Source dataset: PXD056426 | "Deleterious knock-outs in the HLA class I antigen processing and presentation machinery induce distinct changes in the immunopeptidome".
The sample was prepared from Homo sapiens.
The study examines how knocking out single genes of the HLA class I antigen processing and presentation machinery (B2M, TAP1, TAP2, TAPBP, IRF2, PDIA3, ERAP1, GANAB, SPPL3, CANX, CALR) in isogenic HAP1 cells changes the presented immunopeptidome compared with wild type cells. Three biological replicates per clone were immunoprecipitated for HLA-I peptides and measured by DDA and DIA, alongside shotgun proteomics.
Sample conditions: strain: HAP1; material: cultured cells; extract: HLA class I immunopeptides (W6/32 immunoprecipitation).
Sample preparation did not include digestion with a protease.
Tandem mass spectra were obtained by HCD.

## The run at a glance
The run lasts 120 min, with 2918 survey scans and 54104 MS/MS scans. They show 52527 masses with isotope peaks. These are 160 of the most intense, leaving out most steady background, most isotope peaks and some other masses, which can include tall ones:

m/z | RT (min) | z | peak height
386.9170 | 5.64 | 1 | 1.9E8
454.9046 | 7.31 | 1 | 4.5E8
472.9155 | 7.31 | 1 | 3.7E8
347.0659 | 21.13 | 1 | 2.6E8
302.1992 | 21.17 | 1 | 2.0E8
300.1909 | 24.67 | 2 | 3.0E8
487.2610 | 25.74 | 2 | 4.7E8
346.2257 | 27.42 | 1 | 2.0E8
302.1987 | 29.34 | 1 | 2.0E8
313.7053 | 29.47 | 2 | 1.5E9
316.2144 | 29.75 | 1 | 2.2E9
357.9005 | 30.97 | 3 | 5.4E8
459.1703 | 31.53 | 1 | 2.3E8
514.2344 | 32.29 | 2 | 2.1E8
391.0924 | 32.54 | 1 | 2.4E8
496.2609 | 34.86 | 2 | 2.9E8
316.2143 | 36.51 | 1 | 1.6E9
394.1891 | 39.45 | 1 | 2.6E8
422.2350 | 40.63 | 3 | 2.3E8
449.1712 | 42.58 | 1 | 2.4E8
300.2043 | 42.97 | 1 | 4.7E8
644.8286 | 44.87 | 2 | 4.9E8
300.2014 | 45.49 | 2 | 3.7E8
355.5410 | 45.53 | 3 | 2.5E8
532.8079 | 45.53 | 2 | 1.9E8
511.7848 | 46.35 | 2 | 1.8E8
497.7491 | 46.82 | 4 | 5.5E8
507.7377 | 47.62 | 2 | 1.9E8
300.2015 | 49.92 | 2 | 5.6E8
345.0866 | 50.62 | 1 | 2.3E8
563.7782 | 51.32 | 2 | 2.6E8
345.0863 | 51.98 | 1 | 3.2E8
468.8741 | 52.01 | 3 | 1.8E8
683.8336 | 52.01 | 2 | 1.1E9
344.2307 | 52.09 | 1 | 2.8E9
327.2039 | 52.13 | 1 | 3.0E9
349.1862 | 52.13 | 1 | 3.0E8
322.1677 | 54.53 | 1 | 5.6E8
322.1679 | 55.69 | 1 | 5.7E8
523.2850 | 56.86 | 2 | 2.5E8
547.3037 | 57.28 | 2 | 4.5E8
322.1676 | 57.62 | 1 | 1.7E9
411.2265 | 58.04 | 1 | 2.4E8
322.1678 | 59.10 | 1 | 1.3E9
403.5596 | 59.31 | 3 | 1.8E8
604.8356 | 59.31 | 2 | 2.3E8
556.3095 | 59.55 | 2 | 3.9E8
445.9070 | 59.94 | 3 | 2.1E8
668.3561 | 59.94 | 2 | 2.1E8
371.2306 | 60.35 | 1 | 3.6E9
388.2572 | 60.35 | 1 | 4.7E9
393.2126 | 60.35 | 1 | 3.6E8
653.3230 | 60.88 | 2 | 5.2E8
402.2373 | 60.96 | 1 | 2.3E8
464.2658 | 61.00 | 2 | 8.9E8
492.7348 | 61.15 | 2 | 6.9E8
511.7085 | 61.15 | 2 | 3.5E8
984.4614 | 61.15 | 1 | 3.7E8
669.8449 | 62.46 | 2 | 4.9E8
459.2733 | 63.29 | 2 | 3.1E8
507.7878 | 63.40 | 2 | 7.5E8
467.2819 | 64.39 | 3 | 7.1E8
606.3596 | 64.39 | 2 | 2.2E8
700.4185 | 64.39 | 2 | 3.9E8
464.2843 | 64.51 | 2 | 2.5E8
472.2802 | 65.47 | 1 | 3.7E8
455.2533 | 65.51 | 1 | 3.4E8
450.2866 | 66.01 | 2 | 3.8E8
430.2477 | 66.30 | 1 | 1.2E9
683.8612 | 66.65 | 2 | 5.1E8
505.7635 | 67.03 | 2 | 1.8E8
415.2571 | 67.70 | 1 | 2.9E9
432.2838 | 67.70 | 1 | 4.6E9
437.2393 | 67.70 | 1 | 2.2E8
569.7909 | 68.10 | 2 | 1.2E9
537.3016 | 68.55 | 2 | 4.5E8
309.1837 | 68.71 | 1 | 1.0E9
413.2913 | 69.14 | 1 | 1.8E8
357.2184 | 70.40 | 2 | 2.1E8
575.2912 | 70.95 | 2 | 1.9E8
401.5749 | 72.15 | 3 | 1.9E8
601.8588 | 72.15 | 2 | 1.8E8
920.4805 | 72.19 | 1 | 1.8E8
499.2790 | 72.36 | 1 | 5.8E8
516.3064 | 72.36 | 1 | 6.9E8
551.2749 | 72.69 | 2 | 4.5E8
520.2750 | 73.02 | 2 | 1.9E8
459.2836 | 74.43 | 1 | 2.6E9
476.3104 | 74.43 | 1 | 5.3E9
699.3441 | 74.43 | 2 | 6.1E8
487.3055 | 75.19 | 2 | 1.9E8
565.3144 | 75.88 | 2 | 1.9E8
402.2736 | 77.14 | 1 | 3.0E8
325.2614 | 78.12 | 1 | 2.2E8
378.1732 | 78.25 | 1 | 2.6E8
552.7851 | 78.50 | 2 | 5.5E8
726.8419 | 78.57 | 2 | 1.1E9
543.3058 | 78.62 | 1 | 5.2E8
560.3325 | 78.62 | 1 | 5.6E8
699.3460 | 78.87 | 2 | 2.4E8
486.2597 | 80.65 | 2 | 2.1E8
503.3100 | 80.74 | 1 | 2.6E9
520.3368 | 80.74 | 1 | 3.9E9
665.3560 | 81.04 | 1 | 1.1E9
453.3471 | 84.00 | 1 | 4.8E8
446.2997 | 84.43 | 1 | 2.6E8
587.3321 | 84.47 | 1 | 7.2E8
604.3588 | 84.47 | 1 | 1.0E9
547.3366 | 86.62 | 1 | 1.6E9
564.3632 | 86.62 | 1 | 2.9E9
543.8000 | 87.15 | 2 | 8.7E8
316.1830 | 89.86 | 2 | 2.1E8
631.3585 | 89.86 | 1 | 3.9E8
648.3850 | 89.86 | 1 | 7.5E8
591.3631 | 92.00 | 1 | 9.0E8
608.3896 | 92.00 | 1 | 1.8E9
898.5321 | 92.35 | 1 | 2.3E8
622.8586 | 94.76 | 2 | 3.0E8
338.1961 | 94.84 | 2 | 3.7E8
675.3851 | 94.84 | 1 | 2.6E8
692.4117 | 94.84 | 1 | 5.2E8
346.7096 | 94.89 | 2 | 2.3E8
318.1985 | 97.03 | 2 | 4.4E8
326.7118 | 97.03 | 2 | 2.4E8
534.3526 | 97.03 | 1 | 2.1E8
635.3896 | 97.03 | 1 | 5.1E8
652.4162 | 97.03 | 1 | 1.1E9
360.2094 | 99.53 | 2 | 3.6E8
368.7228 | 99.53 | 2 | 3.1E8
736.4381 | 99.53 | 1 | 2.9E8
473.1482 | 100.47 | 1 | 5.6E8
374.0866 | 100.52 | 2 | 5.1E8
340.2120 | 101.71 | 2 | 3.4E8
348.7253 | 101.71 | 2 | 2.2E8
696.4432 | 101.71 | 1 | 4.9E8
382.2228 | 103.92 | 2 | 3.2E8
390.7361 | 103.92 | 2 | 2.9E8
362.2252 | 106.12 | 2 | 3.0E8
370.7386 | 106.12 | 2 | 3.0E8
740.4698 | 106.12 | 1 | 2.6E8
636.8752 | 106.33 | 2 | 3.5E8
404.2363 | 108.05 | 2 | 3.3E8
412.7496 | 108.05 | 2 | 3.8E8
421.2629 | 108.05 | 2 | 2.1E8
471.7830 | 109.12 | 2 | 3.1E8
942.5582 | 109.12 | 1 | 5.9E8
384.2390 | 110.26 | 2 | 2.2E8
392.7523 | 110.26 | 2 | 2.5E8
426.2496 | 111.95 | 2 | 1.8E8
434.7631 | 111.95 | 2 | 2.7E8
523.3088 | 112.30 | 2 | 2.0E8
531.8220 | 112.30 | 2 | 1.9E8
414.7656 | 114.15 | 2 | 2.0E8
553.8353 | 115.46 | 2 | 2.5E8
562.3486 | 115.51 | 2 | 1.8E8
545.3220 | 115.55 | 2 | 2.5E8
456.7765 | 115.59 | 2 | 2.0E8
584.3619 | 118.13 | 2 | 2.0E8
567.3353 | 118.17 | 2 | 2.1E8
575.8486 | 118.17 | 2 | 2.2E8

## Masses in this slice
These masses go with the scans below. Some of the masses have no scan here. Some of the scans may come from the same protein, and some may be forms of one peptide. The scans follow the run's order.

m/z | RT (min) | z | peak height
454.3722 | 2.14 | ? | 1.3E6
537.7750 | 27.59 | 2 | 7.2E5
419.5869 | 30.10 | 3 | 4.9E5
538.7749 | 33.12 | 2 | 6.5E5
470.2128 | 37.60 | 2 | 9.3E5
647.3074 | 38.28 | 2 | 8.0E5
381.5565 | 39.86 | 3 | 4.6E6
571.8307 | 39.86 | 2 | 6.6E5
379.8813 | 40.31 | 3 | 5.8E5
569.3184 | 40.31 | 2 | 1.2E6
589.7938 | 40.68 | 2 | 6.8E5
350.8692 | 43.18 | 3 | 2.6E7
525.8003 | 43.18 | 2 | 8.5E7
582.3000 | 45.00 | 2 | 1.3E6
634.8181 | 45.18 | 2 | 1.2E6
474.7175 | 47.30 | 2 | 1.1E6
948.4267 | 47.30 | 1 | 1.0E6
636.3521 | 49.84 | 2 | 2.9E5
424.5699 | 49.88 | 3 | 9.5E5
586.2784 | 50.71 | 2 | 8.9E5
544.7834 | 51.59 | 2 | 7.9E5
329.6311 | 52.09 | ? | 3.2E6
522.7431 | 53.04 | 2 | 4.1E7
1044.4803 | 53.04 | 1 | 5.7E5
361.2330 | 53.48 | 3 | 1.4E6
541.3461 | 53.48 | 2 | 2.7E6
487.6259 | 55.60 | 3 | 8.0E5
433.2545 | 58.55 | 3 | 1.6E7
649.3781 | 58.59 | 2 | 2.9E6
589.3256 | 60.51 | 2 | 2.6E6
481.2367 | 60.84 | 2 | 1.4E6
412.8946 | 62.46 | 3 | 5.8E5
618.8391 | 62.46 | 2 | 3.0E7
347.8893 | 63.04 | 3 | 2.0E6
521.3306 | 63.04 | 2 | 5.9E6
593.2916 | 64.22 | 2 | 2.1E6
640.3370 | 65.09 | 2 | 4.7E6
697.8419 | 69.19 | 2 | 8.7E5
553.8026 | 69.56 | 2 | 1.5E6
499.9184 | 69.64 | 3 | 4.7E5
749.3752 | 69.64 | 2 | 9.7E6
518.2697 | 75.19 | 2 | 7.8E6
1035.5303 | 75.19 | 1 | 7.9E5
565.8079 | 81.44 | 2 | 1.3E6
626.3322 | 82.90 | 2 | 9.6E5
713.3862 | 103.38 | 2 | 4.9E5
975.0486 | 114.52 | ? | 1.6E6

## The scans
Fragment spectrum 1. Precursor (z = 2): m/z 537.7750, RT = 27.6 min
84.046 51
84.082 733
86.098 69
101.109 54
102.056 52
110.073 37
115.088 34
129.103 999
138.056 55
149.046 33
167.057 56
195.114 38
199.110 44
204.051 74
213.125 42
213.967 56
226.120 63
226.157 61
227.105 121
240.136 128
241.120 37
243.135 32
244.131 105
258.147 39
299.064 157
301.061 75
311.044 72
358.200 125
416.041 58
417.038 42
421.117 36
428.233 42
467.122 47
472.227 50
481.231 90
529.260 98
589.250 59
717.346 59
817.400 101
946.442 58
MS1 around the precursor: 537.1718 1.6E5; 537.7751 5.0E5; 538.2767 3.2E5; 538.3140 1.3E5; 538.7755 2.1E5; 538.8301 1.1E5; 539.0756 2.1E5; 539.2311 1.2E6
Peak labels: 84.046 imm E-18, 84.082 imm K-17, 86.098 imm L/I, 101.109 a1, 102.056 imm E, 240.136 b2-18, 241.120 b2-17, 243.135 y2-18, 258.147 b2, 358.200 y3, 472.227 b8^2, 529.260 parent-17^2, 589.250 b5, 717.346 b6, 817.400 y7, 946.442 y8
Sequence: KESEDKPEI
Probability correct: 99%
Source protein: Heat shock protein HSP 90-alpha (HSP90AA1, P07900)

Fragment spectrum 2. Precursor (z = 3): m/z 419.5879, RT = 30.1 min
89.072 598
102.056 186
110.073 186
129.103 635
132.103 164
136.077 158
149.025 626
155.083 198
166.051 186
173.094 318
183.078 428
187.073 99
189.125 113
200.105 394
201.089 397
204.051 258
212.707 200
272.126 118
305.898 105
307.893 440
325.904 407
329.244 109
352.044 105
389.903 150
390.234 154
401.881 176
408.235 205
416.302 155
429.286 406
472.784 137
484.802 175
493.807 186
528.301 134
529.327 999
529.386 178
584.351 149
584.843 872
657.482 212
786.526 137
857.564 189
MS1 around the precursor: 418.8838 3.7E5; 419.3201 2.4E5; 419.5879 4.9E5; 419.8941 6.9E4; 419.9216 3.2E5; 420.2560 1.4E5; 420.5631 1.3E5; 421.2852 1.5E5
Peak labels: 102.056 imm E, 132.103 y1, 173.094 internal-AE-28, 183.078 b2-17, 200.105 b2, 201.089 internal-AE, 272.126 internal-AEA, 329.244 y5^2, 416.302 y3, 429.286 y7^2, 484.802 y8-18^2, 493.807 y8^2, 529.327 y9^2, 529.386 y4, 584.351 y10-18^2, 584.843 y10-17^2, 657.482 y5, 786.526 y6, 857.564 y7
Sequence: AQAEAEKIRKI
Probability correct: 99%
Source protein: Flotillin-2 (FLOT2, Q14254)

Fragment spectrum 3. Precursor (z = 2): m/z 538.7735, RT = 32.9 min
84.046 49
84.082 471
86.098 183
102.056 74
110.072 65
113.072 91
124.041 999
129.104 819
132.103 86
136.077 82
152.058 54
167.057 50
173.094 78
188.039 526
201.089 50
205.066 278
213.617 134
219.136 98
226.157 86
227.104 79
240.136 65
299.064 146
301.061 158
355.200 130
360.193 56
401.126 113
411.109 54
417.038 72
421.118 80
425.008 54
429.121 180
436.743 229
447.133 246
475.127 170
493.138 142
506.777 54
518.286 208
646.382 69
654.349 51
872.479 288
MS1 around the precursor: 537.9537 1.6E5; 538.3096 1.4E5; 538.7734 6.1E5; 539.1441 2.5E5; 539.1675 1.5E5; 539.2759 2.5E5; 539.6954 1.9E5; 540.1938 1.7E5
Peak labels: 84.046 imm E-18, 84.082 imm K-17, 102.056 imm E, 205.066 b2, 219.136 y2, 436.743 y8^2, 506.777 parent-64^2, 518.286 y5, 646.382 y6, 872.479 y8
Sequence: GM[Oxidation]PEKPTTTV
Probability correct: 90%
Source protein: DNA mismatch repair protein Msh2 (MSH2, P43246)

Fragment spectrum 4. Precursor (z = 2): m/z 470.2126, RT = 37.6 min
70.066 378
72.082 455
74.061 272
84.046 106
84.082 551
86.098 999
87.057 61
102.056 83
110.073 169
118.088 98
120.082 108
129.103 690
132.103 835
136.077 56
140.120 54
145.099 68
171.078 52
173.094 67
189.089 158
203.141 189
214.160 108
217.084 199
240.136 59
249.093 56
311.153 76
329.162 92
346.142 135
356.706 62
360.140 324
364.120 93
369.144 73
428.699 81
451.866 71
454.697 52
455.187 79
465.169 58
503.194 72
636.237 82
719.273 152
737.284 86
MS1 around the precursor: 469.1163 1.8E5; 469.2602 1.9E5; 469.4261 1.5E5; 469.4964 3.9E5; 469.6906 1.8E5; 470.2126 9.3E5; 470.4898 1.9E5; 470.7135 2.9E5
Peak labels: 74.061 imm T, 84.046 imm E-18, 86.098 imm L/I, 87.057 imm N, 102.056 imm E, 132.103 y1, 189.089 a2, 203.141 y2, 217.084 b2, 364.120 b3, 465.169 b4, 636.237 b6, 719.273 b7-18, 737.284 b7
Sequence: SEM[Oxidation]TGNTAL
Probability correct: 99%
Source protein: A-kinase anchor protein 1, mitochondrial (AKAP1, Q92667)

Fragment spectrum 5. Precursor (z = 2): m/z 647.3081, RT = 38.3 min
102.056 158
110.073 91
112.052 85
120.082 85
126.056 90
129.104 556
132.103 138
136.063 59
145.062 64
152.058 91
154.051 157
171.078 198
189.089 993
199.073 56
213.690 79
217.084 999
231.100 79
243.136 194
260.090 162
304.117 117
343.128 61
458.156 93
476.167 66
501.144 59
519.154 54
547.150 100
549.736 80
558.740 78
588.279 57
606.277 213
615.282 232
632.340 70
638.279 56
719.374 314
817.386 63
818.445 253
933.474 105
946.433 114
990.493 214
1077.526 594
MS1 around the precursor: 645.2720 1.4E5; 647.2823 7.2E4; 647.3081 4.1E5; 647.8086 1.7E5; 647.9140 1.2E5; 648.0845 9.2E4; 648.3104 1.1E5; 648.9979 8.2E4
Peak labels: 102.056 imm E, 132.103 y1, 145.062 internal-SG, 189.089 a2, 199.073 b2-18, 217.084 b2, 231.100 internal-TE, 243.136 y2-18, 260.090 internal-SGD, 304.117 b3, 343.128 b4-18, 458.156 b5-18, 476.167 b5, 632.340 y5, 719.374 y6, 818.445 y7, 933.474 y8, 990.493 y9, 1077.526 y10
Sequence: SESGDVSRNTEL
Probability correct: 99%
Source protein: Lysine-specific demethylase 5A (KDM5A, P29375)

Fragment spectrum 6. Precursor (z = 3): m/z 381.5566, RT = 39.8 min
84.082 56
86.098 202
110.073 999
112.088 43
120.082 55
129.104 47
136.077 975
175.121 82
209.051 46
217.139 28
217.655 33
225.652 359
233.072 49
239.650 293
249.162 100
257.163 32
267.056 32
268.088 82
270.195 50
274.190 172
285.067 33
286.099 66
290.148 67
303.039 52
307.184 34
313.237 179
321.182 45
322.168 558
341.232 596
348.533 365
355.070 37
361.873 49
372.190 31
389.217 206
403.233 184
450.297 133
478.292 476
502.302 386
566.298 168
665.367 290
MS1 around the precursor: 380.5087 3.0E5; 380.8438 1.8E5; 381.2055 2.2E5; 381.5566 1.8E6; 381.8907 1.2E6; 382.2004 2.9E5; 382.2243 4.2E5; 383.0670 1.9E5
Peak labels: 86.098 imm L/I, 110.073 imm H, 112.088 imm R-17, 136.077 imm Y, 239.650 b4^2, 257.163 y2-17, 270.195 b2, 274.190 y2, 313.237 a3, 321.182 b5^2, 341.232 b3, 372.190 y3-17, 389.217 y3, 450.297 a4, 478.292 b4, 502.302 y4, 665.367 y5
Sequence: RLAHYIDRV
Probability correct: 99%
Source protein: Lamin-B2 (LMNB2, Q03252)

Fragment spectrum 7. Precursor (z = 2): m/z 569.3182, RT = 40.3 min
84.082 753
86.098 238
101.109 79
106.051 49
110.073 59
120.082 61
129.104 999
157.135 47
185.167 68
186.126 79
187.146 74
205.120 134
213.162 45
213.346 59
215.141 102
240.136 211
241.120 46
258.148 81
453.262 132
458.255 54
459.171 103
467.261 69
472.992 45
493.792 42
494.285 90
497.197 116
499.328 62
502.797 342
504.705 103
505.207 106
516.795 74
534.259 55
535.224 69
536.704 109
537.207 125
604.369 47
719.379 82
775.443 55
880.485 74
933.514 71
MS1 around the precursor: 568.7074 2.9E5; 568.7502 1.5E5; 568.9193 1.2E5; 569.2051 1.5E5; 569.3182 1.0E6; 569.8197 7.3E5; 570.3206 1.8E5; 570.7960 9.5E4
Peak labels: 84.082 imm K-17, 86.098 imm L/I, 101.109 a1, 106.051 y1, 120.082 imm F, 205.120 y2, 240.136 b2-18, 241.120 b2-17, 258.148 b2, 458.255 b8-18^2, 467.261 b8^2, 516.795 b9^2, 534.259 b4, 604.369 y6, 719.379 b6, 880.485 y8, 933.514 b8
Sequence: KEFEGKTLVS
Probability correct: 99%
Source protein: Heat shock protein HSP 90-alpha (HSP90AA1, P07900) (or a close relative)

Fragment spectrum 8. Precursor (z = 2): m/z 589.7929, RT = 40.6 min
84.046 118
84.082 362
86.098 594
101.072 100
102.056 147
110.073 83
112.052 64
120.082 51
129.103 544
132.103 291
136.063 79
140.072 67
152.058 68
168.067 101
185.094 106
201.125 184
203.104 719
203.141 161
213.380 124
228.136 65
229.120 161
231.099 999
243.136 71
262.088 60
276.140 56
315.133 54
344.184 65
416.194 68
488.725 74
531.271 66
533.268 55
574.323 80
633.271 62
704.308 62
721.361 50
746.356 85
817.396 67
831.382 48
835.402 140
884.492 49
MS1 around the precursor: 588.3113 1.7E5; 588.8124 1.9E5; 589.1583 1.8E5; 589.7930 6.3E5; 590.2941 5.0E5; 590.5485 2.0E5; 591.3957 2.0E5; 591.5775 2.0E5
Peak labels: 84.046 imm E-18, 84.082 imm K-17, 86.098 imm L/I, 102.056 imm E, 132.103 y1, 203.104 a2, 203.141 y2, 228.136 internal-IN, 231.099 b2, 243.136 internal-EI, 262.088 internal-NM[Oxidation], 276.140 internal-M[Oxidation]K, 315.133 internal-NEA, 344.184 b3, 488.725 b8^2, 574.323 y5, 721.361 y6, 817.396 y7-18, 835.402 y7, 884.492 y8-64
Sequence: TEINM[Oxidation]KNEAL
Probability correct: 90%
Source protein: Leucine-rich repeat-containing protein 49 (LRRC49, Q8IUZ0)

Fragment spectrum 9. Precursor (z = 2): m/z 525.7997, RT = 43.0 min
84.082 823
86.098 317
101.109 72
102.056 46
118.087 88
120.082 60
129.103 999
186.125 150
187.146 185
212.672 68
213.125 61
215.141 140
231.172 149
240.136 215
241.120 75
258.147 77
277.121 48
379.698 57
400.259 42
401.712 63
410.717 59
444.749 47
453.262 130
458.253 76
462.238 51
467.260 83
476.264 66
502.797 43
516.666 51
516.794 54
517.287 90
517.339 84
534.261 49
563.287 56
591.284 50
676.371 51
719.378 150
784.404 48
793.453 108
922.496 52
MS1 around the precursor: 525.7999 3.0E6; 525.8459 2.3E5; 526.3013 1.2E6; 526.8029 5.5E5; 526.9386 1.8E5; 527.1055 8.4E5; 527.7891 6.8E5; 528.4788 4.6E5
Against scan 7, this peptide measures about 87.04 Da lighter. Recurring here: that scan's b2, b4, b6 and b8^2. Shifted by that mass: that scan's y2 to 118.087 (y1 here), y6 to 517.339 (y5 here), y8 to 793.453 (y7 here).
Peak labels: 84.082 imm K-17, 86.098 imm L/I, 101.109 a1, 102.056 imm E, 118.087 y1, 120.082 imm F, 231.172 y2, 240.136 b2-18, 241.120 b2-17, 258.147 b2, 400.259 internal-GKTL, 401.712 b7-18^2, 410.717 b7^2, 458.253 b8-18^2, 462.238 internal-FEGK, 467.260 b8^2, 516.794 parent-18^2, 517.287 parent-17^2, 517.339 y5, 534.261 b4, 563.287 a5, 591.284 b5, 719.378 b6, 793.453 y7, 922.496 y8
Sequence: KEFEGKTLV
Probability correct: 99%
Source protein: Heat shock protein HSP 90-alpha (HSP90AA1, P07900) (or a close relative)

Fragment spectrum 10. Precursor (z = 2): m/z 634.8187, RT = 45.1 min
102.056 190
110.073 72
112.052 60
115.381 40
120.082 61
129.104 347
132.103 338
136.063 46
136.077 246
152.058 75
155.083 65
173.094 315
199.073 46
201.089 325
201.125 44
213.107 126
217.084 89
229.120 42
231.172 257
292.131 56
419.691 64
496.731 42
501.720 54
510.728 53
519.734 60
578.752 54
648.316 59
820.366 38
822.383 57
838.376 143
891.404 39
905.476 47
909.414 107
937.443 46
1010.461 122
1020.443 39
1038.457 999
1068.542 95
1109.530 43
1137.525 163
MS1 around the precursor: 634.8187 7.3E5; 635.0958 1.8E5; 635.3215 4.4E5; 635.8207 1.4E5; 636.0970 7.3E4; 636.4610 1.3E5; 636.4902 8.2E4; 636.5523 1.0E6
Peak labels: 102.056 imm E, 132.103 y1, 136.077 imm Y, 173.094 a2, 199.073 internal-SE-18, 201.089 b2, 201.125 internal-EV-28, 217.084 internal-SE, 229.120 internal-EV, 231.172 y2, 292.131 internal-YQ, 510.728 b9-18^2, 519.734 b9^2, 648.316 b5, 822.383 b7, 891.404 b8-18, 905.476 y8, 909.414 b8, 1010.461 a9, 1020.443 b9-18, 1038.457 b9, 1068.542 y9, 1109.530 a10, 1137.525 b10
Sequence: AEYQRSSSEVL
Probability correct: 99%
Source protein: 3'-5' exoribonuclease HELZ2 (HELZ2, Q9BYK8)

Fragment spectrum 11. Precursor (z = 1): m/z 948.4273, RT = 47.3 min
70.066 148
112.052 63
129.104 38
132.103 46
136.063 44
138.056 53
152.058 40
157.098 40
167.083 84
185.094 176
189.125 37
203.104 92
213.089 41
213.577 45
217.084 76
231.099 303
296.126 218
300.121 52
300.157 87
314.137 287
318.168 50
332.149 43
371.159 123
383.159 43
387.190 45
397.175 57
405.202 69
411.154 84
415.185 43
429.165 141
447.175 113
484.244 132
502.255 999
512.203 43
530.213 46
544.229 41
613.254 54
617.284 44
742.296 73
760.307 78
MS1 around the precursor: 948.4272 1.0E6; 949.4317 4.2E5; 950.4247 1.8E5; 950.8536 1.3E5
Peak labels: 70.066 imm P, 132.103 y1, 157.098 internal-PS-28, 167.083 internal-PS-18, 185.094 internal-PS, 189.125 y2, 203.104 a2, 213.089 internal-DP, 217.084 internal-TD, 231.099 b2, 296.126 internal-TDP-18, 300.121 internal-DPS, 300.157 y3-18, 314.137 internal-TDP, 318.168 y3, 332.149 b3, 371.159 internal-PSEG, 387.190 y4-18, 405.202 y4, 429.165 b4-18, 447.175 b4, 484.244 y5-18, 502.255 y5, 544.229 b5, 613.254 b6-18, 617.284 y6, 742.296 b7-18, 760.307 b7
Sequence: TETDPSEGL
Probability correct: 99%
Source protein: Calcyclin-binding protein (CACYBP, Q9HB71)

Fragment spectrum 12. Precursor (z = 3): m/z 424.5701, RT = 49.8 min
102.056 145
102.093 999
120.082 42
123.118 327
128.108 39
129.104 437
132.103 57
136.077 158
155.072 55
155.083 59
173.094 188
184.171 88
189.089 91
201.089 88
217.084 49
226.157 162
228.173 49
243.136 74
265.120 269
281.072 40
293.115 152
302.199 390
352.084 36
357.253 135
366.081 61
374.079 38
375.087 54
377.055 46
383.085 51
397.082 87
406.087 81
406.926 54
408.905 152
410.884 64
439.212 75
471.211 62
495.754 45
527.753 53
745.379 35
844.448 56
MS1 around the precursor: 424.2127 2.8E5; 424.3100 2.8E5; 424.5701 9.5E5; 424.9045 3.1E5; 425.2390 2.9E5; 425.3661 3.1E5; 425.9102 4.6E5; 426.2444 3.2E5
Peak labels: 102.056 imm E, 132.103 y1, 173.094 a2, 201.089 b2, 357.253 y3, 745.379 y7, 844.448 y8
Sequence: AEVKVDGSEPKL
Probability correct: 90%
Source protein: Lysine--tRNA ligase (KARS1, Q15046)

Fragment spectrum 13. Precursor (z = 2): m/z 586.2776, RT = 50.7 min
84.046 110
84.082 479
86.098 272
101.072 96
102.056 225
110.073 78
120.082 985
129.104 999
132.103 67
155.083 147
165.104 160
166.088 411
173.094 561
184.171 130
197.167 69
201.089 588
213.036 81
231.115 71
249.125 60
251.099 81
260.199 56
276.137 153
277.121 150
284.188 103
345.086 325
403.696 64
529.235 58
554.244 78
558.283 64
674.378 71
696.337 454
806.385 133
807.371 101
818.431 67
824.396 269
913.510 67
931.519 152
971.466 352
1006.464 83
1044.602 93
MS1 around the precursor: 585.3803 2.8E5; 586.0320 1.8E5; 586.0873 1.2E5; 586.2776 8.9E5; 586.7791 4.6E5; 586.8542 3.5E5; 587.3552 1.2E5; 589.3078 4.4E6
Peak labels: 84.046 imm E-18, 101.072 imm Q, 102.056 imm E, 120.082 imm F, 166.088 y1, 173.094 a2, 201.089 b2, 276.137 internal-FQ, 277.121 y2-18, 403.696 y7-18^2, 696.337 y6, 806.385 y7-18, 807.371 y7-17, 824.396 y7, 971.466 y8, 1006.464 b9
Sequence: AEFQGRSTEF
Probability correct: 90%
Source protein: DBF4-type zinc finger-containing protein 2 (ZDBF2, Q9HCK1)
Probable co-eluting peptide: KLLGSPESTKL, charge 2, m/z 586.85; its peaks: 132.103 y1, 260.199 y2, 674.378 y6, 818.431 y8, 913.510 b9, 931.519 y9, 1044.602 y10

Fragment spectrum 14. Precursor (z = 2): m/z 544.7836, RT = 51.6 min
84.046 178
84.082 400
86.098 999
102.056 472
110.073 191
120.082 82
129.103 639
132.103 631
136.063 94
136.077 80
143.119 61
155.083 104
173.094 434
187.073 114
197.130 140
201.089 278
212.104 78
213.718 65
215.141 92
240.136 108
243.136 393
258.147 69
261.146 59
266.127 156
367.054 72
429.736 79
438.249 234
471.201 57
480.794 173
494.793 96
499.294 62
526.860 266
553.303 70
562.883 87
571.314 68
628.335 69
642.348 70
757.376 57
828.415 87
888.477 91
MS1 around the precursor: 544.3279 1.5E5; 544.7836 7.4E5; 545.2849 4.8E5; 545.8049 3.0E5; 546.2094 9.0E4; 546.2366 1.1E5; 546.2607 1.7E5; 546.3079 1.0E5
Peak labels: 84.046 imm E-18, 84.082 imm K-17, 86.098 imm L/I, 102.056 imm E, 132.103 y1, 173.094 a2, 187.073 internal-GE, 201.089 b2, 240.136 internal-EK-18, 243.136 y2-18, 258.147 internal-EK, 261.146 y2, 553.303 b5-18, 571.314 b5, 642.348 b6, 828.415 b8, 888.477 y8
Sequence: AEEKLAGEEL
Probability correct: 85%
Other contenders: EALKEQEEI (10%)
Source protein: Hepatoma-derived growth factor-related protein 2 (HDGFL2, Q7Z4V5)

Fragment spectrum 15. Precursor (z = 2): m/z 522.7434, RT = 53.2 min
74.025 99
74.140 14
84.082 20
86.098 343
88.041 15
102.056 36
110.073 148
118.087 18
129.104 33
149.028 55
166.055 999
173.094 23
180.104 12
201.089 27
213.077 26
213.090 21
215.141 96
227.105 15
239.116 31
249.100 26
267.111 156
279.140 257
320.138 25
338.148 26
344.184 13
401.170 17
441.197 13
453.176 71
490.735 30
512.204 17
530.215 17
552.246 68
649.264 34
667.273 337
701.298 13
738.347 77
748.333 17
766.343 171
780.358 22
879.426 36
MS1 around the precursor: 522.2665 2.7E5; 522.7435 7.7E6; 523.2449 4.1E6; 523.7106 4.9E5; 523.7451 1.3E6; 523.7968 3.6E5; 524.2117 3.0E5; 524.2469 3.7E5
Peak labels: 86.098 imm L/I, 88.041 imm D, 102.056 imm E, 110.073 imm H, 166.055 y1, 173.094 internal-EA-28, 201.089 internal-EA, 215.141 y2-64, 239.116 a2, 249.100 b2-18, 267.111 b2, 279.140 y2, 320.138 b3-18, 338.148 b3, 401.170 internal-ADVD, 453.176 b4, 490.735 parent-64^2, 552.246 b5, 649.264 b6-18, 667.273 b6, 738.347 a7, 748.333 b7-18, 766.343 b7, 879.426 b8
Sequence: HEADVDVLM[Oxidation]
Probability correct: 99%
Source protein: Protein FAM199X (FAM199X, Q6PEV8)

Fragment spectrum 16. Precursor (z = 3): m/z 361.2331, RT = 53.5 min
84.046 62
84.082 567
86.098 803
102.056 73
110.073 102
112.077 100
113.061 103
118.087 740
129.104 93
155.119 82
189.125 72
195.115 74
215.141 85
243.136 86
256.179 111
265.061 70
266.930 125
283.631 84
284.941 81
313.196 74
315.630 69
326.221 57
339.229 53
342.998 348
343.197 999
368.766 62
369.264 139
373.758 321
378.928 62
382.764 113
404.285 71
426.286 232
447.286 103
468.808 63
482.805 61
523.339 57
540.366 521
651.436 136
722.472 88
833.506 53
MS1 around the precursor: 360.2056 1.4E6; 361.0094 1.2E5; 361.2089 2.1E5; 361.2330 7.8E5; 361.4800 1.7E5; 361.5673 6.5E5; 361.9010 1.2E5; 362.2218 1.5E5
Peak labels: 84.046 imm E-18, 84.082 imm K-17, 86.098 imm L/I, 102.056 imm E, 118.087 y1, 189.125 y2, 215.141 internal-IE-28, 243.136 internal-IE, 256.179 b2, 326.221 b6^2, 369.264 b3, 373.758 b7-18^2, 382.764 b7^2, 426.286 b4, 447.286 b8^2, 482.805 b9^2, 523.339 b5, 651.436 b6
Sequence: RVLGPKIEAV
Probability correct: 99%
Source protein: Hepatoma-derived growth factor-related protein 2 (HDGFL2, Q7Z4V5)

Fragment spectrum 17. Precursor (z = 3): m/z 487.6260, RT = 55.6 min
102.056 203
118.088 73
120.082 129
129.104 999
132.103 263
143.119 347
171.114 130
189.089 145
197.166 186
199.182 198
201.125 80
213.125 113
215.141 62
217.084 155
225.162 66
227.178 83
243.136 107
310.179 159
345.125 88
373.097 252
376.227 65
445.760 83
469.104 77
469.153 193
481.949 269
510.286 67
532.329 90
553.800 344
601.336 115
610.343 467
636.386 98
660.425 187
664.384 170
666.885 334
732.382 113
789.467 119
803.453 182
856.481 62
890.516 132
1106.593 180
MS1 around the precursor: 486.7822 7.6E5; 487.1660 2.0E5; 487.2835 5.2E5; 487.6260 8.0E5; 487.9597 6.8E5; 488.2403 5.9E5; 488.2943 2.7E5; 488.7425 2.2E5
Peak labels: 102.056 imm E, 120.082 imm F, 132.103 y1, 189.089 internal-SE-28, 199.182 internal-LL-28, 201.125 internal-LS, 217.084 internal-SE, 225.162 b2-17, 227.178 internal-LL, 376.227 y3, 445.760 y7^2, 481.949 parent-17^3, 510.286 y8^2, 532.329 y4, 553.800 y9^2, 601.336 y10-18^2, 610.343 y10^2, 660.425 y5, 666.885 y11^2, 789.467 y6, 890.516 y7, 1106.593 y9
Sequence: KLLSETEKRPFI
Probability correct: 99%
Source protein: Transcription factor SOX-2 (SOX2, P48431)

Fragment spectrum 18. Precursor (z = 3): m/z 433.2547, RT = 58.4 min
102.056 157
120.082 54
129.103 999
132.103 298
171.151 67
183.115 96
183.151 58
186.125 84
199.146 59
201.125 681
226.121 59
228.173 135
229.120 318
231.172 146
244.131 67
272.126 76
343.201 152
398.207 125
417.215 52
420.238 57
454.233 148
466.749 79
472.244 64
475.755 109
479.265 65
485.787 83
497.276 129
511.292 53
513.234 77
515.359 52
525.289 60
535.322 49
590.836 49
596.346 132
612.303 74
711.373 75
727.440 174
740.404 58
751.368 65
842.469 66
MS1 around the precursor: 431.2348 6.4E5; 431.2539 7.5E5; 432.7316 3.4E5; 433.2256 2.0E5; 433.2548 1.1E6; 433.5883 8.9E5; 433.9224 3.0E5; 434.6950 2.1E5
Peak labels: 102.056 imm E, 132.103 y1, 201.125 a2, 229.120 b2, 231.172 y2, 343.201 internal-VKD, 398.207 internal-PDGK, 472.244 internal-EVKD, 475.755 b9-18^2, 485.787 y9^2, 497.276 internal-PDGKV, 515.359 y5, 525.289 b10-18^2, 535.322 y10^2, 590.836 y11-18^2, 596.346 internal-PDGKVV, 727.440 y7, 842.469 y8
Sequence: VEVKDPDGKVVL
Probability correct: 99%
Source protein: Transmembrane emp24 domain-containing protein 4 (TMED4, Q7Z7H5)

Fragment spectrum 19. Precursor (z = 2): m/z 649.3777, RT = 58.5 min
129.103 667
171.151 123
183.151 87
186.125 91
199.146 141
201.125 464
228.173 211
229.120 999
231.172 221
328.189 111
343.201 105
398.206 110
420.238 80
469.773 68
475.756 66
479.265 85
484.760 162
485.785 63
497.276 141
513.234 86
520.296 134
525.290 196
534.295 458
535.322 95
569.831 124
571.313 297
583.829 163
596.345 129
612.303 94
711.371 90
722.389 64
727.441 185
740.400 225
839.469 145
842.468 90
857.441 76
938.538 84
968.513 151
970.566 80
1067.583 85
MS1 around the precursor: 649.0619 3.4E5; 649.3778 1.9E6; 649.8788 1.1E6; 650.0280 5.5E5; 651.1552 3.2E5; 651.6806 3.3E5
Same neutral mass as scan 18, at another charge and at about the same time. The peaks in common include that scan's b2, y2, y7, y8, y9^2 and y10^2.
Peak labels: 171.151 internal-VV-28, 186.125 internal-GK, 199.146 internal-VV, 201.125 a2, 228.173 internal-VK, 229.120 b2, 231.172 y2, 328.189 b3, 343.201 internal-VKD, 398.206 internal-PDGK, 475.756 b9-18^2, 484.760 b9^2, 485.785 y9^2, 497.276 internal-PDGKV, 525.290 b10-18^2, 534.295 b10^2, 535.322 y10^2, 571.313 b5, 583.829 b11^2, 596.345 internal-PDGKVV, 727.441 y7, 842.468 y8, 968.513 b9, 970.566 y9, 1067.583 b10
Sequence: VEVKDPDGKVVL
Probability correct: 99%
Source protein: Transmembrane emp24 domain-containing protein 4 (TMED4, Q7Z7H5)

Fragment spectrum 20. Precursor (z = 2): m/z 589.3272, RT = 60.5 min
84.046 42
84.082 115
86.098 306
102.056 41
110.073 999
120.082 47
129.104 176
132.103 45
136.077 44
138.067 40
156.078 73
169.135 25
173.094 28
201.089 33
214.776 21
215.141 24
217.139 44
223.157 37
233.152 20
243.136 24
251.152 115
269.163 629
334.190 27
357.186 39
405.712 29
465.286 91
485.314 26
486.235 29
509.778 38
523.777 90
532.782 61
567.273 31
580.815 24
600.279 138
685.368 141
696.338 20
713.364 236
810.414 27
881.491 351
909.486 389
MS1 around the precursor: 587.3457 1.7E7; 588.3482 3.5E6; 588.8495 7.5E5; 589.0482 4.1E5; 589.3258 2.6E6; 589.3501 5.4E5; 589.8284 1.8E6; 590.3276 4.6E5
Peak labels: 84.046 imm E-18, 86.098 imm L/I, 102.056 imm E, 110.073 imm H, 132.103 y1, 173.094 internal-EA-28, 201.089 internal-EA, 251.152 y2-18, 269.163 y2, 334.190 internal-PVH, 405.712 b7^2, 465.286 y4, 486.235 b4, 523.777 b9^2, 580.815 parent-17^2, 600.279 b5, 685.368 a6, 696.338 b6-17, 713.364 b6, 810.414 b7, 881.491 a8, 909.486 b8
Sequence: REAENIPVHL
Probability correct: 99%
Source protein: Lysine-specific demethylase 5C (KDM5C, P41229)

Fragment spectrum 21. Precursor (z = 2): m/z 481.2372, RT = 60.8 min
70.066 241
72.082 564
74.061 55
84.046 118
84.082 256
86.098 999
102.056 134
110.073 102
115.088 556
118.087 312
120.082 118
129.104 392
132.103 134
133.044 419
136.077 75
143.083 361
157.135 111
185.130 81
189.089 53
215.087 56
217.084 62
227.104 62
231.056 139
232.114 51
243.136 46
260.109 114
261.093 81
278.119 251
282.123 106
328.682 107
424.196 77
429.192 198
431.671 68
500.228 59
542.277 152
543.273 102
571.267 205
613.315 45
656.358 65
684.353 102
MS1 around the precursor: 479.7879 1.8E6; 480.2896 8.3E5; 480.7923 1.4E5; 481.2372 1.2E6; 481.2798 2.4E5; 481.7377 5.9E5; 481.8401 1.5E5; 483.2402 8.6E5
Peak labels: -
Sequence: no peptide assigned

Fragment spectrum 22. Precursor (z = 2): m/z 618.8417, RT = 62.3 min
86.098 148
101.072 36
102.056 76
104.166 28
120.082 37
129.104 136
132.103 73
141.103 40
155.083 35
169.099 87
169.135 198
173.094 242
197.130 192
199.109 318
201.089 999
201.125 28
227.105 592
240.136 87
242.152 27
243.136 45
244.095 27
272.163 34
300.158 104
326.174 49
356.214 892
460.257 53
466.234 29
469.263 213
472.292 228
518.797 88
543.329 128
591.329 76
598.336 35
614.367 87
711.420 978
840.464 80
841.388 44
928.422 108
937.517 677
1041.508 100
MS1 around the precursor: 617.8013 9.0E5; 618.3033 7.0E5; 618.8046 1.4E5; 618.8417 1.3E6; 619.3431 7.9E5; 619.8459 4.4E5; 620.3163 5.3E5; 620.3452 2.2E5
Peak labels: 86.098 imm L/I, 102.056 imm E, 132.103 y1, 141.103 internal-PA-28, 169.099 internal-PA, 169.135 internal-VP-28, 173.094 a2, 197.130 internal-VP, 199.109 internal-PE-28, 201.089 b2, 227.105 internal-PE, 240.136 internal-PAA, 272.163 a3, 300.158 b3, 326.174 internal-EVP, 356.214 y7^2, 460.257 y9-18^2, 466.234 internal-PEPAA, 469.263 y9^2, 472.292 y4, 518.797 y10^2, 543.329 y5, 614.367 y6, 711.420 y7, 840.464 y8, 937.517 y9
Sequence: AEVPEPAAPSRL
Probability correct: 99%
Source protein: Transcription factor SOX-2 (SOX2, P48431)

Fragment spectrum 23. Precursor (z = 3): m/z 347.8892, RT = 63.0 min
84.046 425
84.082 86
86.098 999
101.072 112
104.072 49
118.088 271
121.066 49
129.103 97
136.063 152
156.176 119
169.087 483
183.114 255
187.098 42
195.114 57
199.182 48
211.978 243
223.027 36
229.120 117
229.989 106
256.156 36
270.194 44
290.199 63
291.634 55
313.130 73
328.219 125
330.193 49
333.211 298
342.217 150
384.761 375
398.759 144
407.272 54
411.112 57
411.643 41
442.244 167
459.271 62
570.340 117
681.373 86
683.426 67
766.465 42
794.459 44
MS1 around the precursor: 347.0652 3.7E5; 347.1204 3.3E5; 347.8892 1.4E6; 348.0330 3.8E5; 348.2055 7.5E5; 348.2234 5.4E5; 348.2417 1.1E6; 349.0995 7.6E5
Peak labels: 84.046 imm Q-17, 84.082 imm K-17, 86.098 imm L/I, 101.072 imm Q, 118.088 y1, 229.120 y2-17, 270.194 b2, 333.211 b6-18^2, 342.217 b6^2, 398.759 b7^2, 442.244 b4, 570.340 b5, 683.426 b6
Sequence: RLGDKILQV
Probability correct: 98%
Source protein: ELAV-like protein 1 (ELAVL1, Q15717)

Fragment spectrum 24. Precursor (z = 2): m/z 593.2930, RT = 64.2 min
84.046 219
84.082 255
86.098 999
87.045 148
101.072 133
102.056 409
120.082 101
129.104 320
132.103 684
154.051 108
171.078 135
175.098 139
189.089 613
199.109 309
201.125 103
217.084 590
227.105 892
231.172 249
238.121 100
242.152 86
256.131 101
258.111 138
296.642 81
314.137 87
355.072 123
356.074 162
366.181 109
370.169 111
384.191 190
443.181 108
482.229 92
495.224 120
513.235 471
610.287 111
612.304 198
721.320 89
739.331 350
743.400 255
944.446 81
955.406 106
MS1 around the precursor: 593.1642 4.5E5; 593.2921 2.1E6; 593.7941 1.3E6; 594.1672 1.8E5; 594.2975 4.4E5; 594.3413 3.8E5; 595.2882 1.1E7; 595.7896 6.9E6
Peak labels: 84.046 imm E-18, 86.098 imm L/I, 101.072 imm Q, 102.056 imm E, 132.103 y1, 189.089 a2, 217.084 b2, 231.172 y2, 238.121 internal-PGT-18, 256.131 internal-PGT, 314.137 b3, 384.191 internal-PGTQ, 443.181 b4, 482.229 internal-PEPGT, 513.235 internal-PGTQE, 610.287 internal-PEPGTQ, 612.304 internal-PGTQEV, 743.400 y7, 955.406 b9
Sequence: SEPEPGTQEVL
Probability correct: 99%
Source protein: Pleckstrin homology domain-containing family M member 2 (PLEKHM2, Q8IWE5)

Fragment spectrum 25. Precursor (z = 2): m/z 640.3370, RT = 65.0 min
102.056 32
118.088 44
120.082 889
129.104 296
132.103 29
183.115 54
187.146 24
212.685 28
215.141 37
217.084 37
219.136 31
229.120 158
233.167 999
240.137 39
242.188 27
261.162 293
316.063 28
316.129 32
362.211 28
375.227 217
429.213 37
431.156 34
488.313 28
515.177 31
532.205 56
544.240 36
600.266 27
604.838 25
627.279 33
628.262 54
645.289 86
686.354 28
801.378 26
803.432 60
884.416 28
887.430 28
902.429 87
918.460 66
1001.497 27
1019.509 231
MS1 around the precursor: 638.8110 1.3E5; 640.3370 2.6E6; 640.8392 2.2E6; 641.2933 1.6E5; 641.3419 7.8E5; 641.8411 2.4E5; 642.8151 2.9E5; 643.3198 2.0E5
Peak labels: 102.056 imm E, 118.088 y1, 120.082 imm F, 187.146 internal-LT-28, 215.141 internal-LT, 217.084 internal-TD, 229.120 y2-18, 233.167 a2, 242.188 internal-IK, 261.162 b2, 316.129 internal-SNN, 362.211 b3, 375.227 y3, 429.213 internal-SNNI, 431.156 internal-DSNN, 488.313 y4, 803.432 y7, 887.430 b8-18, 918.460 y8, 1001.497 y9-18, 1019.509 y9
Sequence: FLTDSNNIKEV
Probability correct: 99%
Source protein: Lysine--tRNA ligase (KARS1, Q15046)

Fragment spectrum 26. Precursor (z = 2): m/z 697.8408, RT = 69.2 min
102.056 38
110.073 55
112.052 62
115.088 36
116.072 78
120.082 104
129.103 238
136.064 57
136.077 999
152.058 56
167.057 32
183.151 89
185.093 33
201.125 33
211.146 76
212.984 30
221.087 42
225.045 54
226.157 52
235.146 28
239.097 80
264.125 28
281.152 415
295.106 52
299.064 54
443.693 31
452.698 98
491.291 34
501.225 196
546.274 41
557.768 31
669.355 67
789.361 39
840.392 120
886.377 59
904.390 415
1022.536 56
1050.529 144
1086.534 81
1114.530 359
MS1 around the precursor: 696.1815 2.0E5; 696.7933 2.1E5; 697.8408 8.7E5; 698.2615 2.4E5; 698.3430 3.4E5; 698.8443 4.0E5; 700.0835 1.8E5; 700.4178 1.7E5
Peak labels: 102.056 imm E, 136.077 imm Y, 183.151 internal-PL-28, 211.146 internal-PL, 281.152 y2, 443.693 b8-18^2, 452.698 b8^2, 491.291 y4, 501.225 b9^2, 546.274 b4, 557.768 b10^2, 789.361 b7, 840.392 b8-64, 886.377 b8-18, 904.390 b8, 1050.529 b10-64, 1086.534 a10, 1114.530 b10
Sequence: RM[Oxidation]LEGGEDPLYV
Probability correct: 90%
Source protein: ATPase WRNIP1 (WRNIP1, Q96S55)

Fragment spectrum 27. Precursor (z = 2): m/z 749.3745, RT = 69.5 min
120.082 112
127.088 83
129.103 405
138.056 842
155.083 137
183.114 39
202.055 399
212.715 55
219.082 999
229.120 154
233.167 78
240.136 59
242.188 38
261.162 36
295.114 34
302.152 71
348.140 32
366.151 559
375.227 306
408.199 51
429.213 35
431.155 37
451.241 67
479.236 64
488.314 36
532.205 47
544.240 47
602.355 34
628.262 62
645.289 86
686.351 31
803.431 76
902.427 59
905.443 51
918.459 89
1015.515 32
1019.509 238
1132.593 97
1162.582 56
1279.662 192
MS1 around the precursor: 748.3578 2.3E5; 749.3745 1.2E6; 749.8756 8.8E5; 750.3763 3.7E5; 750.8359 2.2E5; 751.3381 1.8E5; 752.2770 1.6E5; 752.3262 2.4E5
Relative to scan 25, the neutral mass is about 218.08 Da heavier. Recurring here: scan 25's y3, y4, y7, y8 and y9. Shifted by that mass: scan 25's b2 to 479.236 (b4 here).
Peak labels: 120.082 imm F, 155.083 b2-64, 219.082 b2, 229.120 y2-18, 233.167 internal-FL-28, 242.188 internal-IK, 261.162 internal-FL, 295.114 internal-M[Oxidation]F, 302.152 b3-64, 348.140 b3-18, 366.151 b3, 375.227 y3, 408.199 internal-M[Oxidation]FL, 429.213 internal-SNNI, 431.155 internal-DSNN, 451.241 a4, 479.236 b4, 488.314 y4, 602.355 y5, 803.431 y7, 918.459 y8, 1019.509 y9, 1132.593 y10, 1279.662 y11
Sequence: AM[Oxidation]FLTDSNNIKEV
Probability correct: 99%
Source protein: Lysine--tRNA ligase (KARS1, Q15046)

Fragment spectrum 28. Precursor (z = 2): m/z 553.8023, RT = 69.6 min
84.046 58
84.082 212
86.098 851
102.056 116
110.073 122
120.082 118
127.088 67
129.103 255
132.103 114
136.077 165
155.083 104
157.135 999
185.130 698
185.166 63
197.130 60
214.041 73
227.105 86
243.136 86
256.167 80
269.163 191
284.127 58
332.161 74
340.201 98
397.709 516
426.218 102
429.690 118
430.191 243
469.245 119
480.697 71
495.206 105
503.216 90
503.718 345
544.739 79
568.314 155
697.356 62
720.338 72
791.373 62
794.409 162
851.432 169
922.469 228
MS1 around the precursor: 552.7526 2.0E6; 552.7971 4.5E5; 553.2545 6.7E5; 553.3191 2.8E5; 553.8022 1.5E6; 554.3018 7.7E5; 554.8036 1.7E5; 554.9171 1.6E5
Peak labels: 84.046 imm E-18, 86.098 imm L/I, 102.056 imm E, 110.073 imm H, 127.088 internal-GP-28, 132.103 y1, 155.083 internal-GP, 157.135 a2, 185.130 b2, 227.105 internal-PE, 256.167 b3, 269.163 y2, 284.127 internal-GPE, 340.201 y3, 397.709 y7^2, 426.218 y8^2, 469.245 y4, 568.314 y5, 697.356 y6, 794.409 y7, 851.432 y8, 922.469 y9
Sequence: ALAGPEVEAHL
Probability correct: 99%
Source protein: N-glycosylase/DNA lyase (OGG1, O15527)

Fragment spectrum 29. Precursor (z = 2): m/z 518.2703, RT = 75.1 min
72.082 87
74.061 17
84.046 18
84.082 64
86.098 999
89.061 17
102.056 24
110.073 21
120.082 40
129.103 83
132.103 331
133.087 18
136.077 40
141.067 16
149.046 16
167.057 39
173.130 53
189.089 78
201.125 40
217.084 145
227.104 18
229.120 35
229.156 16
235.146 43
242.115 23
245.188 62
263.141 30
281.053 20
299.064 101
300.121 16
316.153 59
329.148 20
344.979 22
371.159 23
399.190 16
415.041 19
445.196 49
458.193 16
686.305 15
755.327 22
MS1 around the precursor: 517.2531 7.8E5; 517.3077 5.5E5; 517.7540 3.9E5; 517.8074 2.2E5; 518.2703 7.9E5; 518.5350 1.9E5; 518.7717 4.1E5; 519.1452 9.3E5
Peak labels: 72.082 imm V, 74.061 imm T, 84.046 imm E-18, 86.098 imm L/I, 102.056 imm E, 132.103 y1, 173.130 internal-SI-28, 189.089 a2, 201.125 internal-SI, 217.084 b2, 229.120 internal-EV, 245.188 y2, 316.153 b3, 445.196 b4, 686.305 b7-18
Sequence: SEVESTASIL
Probability correct: 99%
Source protein: Catenin delta-1 (CTNND1, O60716)

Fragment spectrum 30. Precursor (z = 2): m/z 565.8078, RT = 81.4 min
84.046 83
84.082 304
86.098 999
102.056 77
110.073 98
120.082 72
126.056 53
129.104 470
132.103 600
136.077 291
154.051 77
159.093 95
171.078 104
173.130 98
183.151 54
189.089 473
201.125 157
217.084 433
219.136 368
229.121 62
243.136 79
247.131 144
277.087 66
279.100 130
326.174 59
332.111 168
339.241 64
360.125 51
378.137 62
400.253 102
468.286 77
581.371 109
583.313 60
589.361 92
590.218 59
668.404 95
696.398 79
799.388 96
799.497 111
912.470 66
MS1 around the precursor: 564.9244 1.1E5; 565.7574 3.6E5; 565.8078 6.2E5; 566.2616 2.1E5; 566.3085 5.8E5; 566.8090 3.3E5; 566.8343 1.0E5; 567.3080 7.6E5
Peak labels: 84.046 imm E-18, 84.082 imm K-17, 86.098 imm L/I, 102.056 imm E, 132.103 y1, 189.089 a2, 201.125 y2-18, 217.084 b2, 219.136 y2, 243.136 internal-EI, 326.174 internal-DPI, 332.111 b3, 339.241 internal-PIK, 400.253 y7^2, 468.286 internal-PIKE, 581.371 internal-PIKEI, 589.361 y5, 668.404 internal-PIKEIS, 799.388 b7, 799.497 y7, 912.470 b8
Sequence: SEDPIKEISL
Probability correct: 99%
Source protein: DBF4-type zinc finger-containing protein 2 (ZDBF2, Q9HCK1)

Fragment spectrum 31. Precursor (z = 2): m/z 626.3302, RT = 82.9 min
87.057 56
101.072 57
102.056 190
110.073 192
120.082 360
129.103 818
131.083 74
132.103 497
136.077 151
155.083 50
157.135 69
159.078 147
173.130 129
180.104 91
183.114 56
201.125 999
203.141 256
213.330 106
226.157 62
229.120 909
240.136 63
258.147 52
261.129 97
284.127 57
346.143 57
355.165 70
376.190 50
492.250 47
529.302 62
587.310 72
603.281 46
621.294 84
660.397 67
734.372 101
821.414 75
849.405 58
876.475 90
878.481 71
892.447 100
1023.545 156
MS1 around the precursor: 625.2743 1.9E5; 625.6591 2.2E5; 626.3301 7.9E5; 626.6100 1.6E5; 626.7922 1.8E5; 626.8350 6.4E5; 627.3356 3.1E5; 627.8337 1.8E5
Peak labels: 102.056 imm E, 120.082 imm F, 131.083 internal-SA-28, 132.103 y1, 159.078 internal-SA, 201.125 a2, 203.141 y2, 229.120 b2, 240.136 internal-EK-18, 258.147 internal-EK, 376.190 b3, 492.250 internal-FSEK, 660.397 y6, 821.414 a7, 849.405 b7, 876.475 y8, 1023.545 y9
Sequence: VEFSEKELSAL
Probability correct: 90%
Source protein: Protein SGT1 homolog (SUGT1, Q9Y2Z0)

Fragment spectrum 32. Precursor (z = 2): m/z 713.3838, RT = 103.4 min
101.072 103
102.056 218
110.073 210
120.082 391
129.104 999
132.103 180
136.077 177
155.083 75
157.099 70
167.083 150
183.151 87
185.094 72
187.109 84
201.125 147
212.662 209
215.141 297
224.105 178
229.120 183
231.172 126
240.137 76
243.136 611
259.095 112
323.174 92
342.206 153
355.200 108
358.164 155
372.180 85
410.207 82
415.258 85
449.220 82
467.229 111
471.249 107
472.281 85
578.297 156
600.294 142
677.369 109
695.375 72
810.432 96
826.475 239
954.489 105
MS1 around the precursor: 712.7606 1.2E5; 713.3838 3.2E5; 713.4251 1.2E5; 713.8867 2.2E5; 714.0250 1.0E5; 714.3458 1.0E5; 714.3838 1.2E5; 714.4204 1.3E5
Peak labels: 102.056 imm E, 132.103 y1, 215.141 a2, 231.172 y2, 243.136 b2, 342.206 b3, 355.200 internal-PLGS, 358.164 internal-EVE, 415.258 y4, 471.249 b4, 472.281 y5, 600.294 b5, 810.432 b7, 826.475 y9, 954.489 b9
Sequence: LEVEEPLGSGPSVL
Probability correct: 99%
Source protein: Lamin-B2 (LMNB2, Q03252)

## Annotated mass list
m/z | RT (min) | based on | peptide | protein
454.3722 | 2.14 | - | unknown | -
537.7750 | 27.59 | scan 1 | KESEDKPEI | HSP90AA1
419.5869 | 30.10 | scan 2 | AQAEAEKIRKI | FLOT2
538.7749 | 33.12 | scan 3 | GM[Oxidation]PEKPTTTV | MSH2
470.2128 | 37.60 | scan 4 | SEM[Oxidation]TGNTAL | AKAP1
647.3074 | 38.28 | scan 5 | SESGDVSRNTEL | KDM5A
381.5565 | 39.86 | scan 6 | RLAHYIDRV | LMNB2
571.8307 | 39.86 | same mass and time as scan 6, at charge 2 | RLAHYIDRV | LMNB2
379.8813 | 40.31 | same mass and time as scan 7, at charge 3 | KEFEGKTLVS | HSP90AA1 (or a close relative)
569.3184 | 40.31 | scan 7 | KEFEGKTLVS | HSP90AA1 (or a close relative)
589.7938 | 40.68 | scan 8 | TEINM[Oxidation]KNEAL | LRRC49
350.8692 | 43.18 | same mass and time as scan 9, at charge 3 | KEFEGKTLV | HSP90AA1 (or a close relative)
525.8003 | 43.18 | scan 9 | KEFEGKTLV | HSP90AA1 (or a close relative)
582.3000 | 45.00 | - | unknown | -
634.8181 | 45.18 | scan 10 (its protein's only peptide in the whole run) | AEYQRSSSEVL | HELZ2 (rests on one peptide)
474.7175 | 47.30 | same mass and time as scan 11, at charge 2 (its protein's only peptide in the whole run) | TETDPSEGL | CACYBP (rests on one peptide)
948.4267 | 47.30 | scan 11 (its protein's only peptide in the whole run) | TETDPSEGL | CACYBP (rests on one peptide)
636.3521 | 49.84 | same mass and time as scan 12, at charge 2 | AEVKVDGSEPKL | KARS1
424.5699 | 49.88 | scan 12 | AEVKVDGSEPKL | KARS1
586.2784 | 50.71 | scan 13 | AEFQGRSTEF | ZDBF2
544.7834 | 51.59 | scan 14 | AEEKLAGEEL | HDGFL2
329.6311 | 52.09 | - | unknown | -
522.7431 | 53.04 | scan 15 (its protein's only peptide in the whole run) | HEADVDVLM[Oxidation] | FAM199X (rests on one peptide)
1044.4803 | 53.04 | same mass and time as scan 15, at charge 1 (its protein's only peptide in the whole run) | HEADVDVLM[Oxidation] | FAM199X (rests on one peptide)
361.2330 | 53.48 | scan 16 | RVLGPKIEAV | HDGFL2
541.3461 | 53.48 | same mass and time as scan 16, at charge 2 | RVLGPKIEAV | HDGFL2
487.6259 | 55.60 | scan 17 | KLLSETEKRPFI | SOX2
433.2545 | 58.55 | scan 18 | VEVKDPDGKVVL | TMED4
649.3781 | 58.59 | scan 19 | VEVKDPDGKVVL | TMED4
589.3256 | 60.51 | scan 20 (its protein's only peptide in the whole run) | REAENIPVHL | KDM5C (rests on one peptide)
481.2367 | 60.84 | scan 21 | unknown | -
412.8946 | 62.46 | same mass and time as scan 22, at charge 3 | AEVPEPAAPSRL | SOX2
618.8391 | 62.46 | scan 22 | AEVPEPAAPSRL | SOX2
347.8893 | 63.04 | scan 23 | RLGDKILQV | ELAVL1
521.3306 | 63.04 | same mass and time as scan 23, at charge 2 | RLGDKILQV | ELAVL1
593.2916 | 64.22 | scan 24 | SEPEPGTQEVL | PLEKHM2
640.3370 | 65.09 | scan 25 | FLTDSNNIKEV | KARS1
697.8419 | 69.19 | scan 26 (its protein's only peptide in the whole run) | RM[Oxidation]LEGGEDPLYV | WRNIP1 (rests on one peptide)
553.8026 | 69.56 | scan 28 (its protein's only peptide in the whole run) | ALAGPEVEAHL | OGG1 (rests on one peptide)
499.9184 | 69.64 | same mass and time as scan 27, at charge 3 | AM[Oxidation]FLTDSNNIKEV | KARS1
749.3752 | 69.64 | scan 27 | AM[Oxidation]FLTDSNNIKEV | KARS1
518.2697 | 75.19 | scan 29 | SEVESTASIL | CTNND1
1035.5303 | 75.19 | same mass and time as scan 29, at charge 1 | SEVESTASIL | CTNND1
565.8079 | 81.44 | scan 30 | SEDPIKEISL | ZDBF2
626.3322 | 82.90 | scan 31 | VEFSEKELSAL | SUGT1
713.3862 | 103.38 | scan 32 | LEVEEPLGSGPSVL | LMNB2
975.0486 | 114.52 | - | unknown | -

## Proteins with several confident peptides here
- Scans 1, 7 and 9: 3 peptides of Heat shock protein HSP 90-alpha (HSP90AA1, P07900). These scans cover residues 250-258 and 534-543 of its 732 residues. 2 of the peptides could also come from a close relative.
- Scans 6 and 32: 2 peptides of Lamin-B2 (LMNB2, Q03252). These scans cover residues 56-64 and 439-452 of its 620 residues.
- Scans 12, 25 and 27: 3 peptides of Lysine--tRNA ligase (KARS1, Q15046). These scans cover residues 7-18 and 555-567 of its 597 residues.
- Scans 13 and 30: 2 peptides of DBF4-type zinc finger-containing protein 2 (ZDBF2, Q9HCK1). These scans cover residues 931-940 and 986-995 of its 2354 residues.
- Scans 14 and 16: 2 peptides of Hepatoma-derived growth factor-related protein 2 (HDGFL2, Q7Z4V5). These scans cover residues 549-558 and 571-580 of its 671 residues.
- Scans 17 and 22: 2 peptides of Transcription factor SOX-2 (SOX2, P48431). These scans cover residues 80-91 and 281-292 of its 317 residues.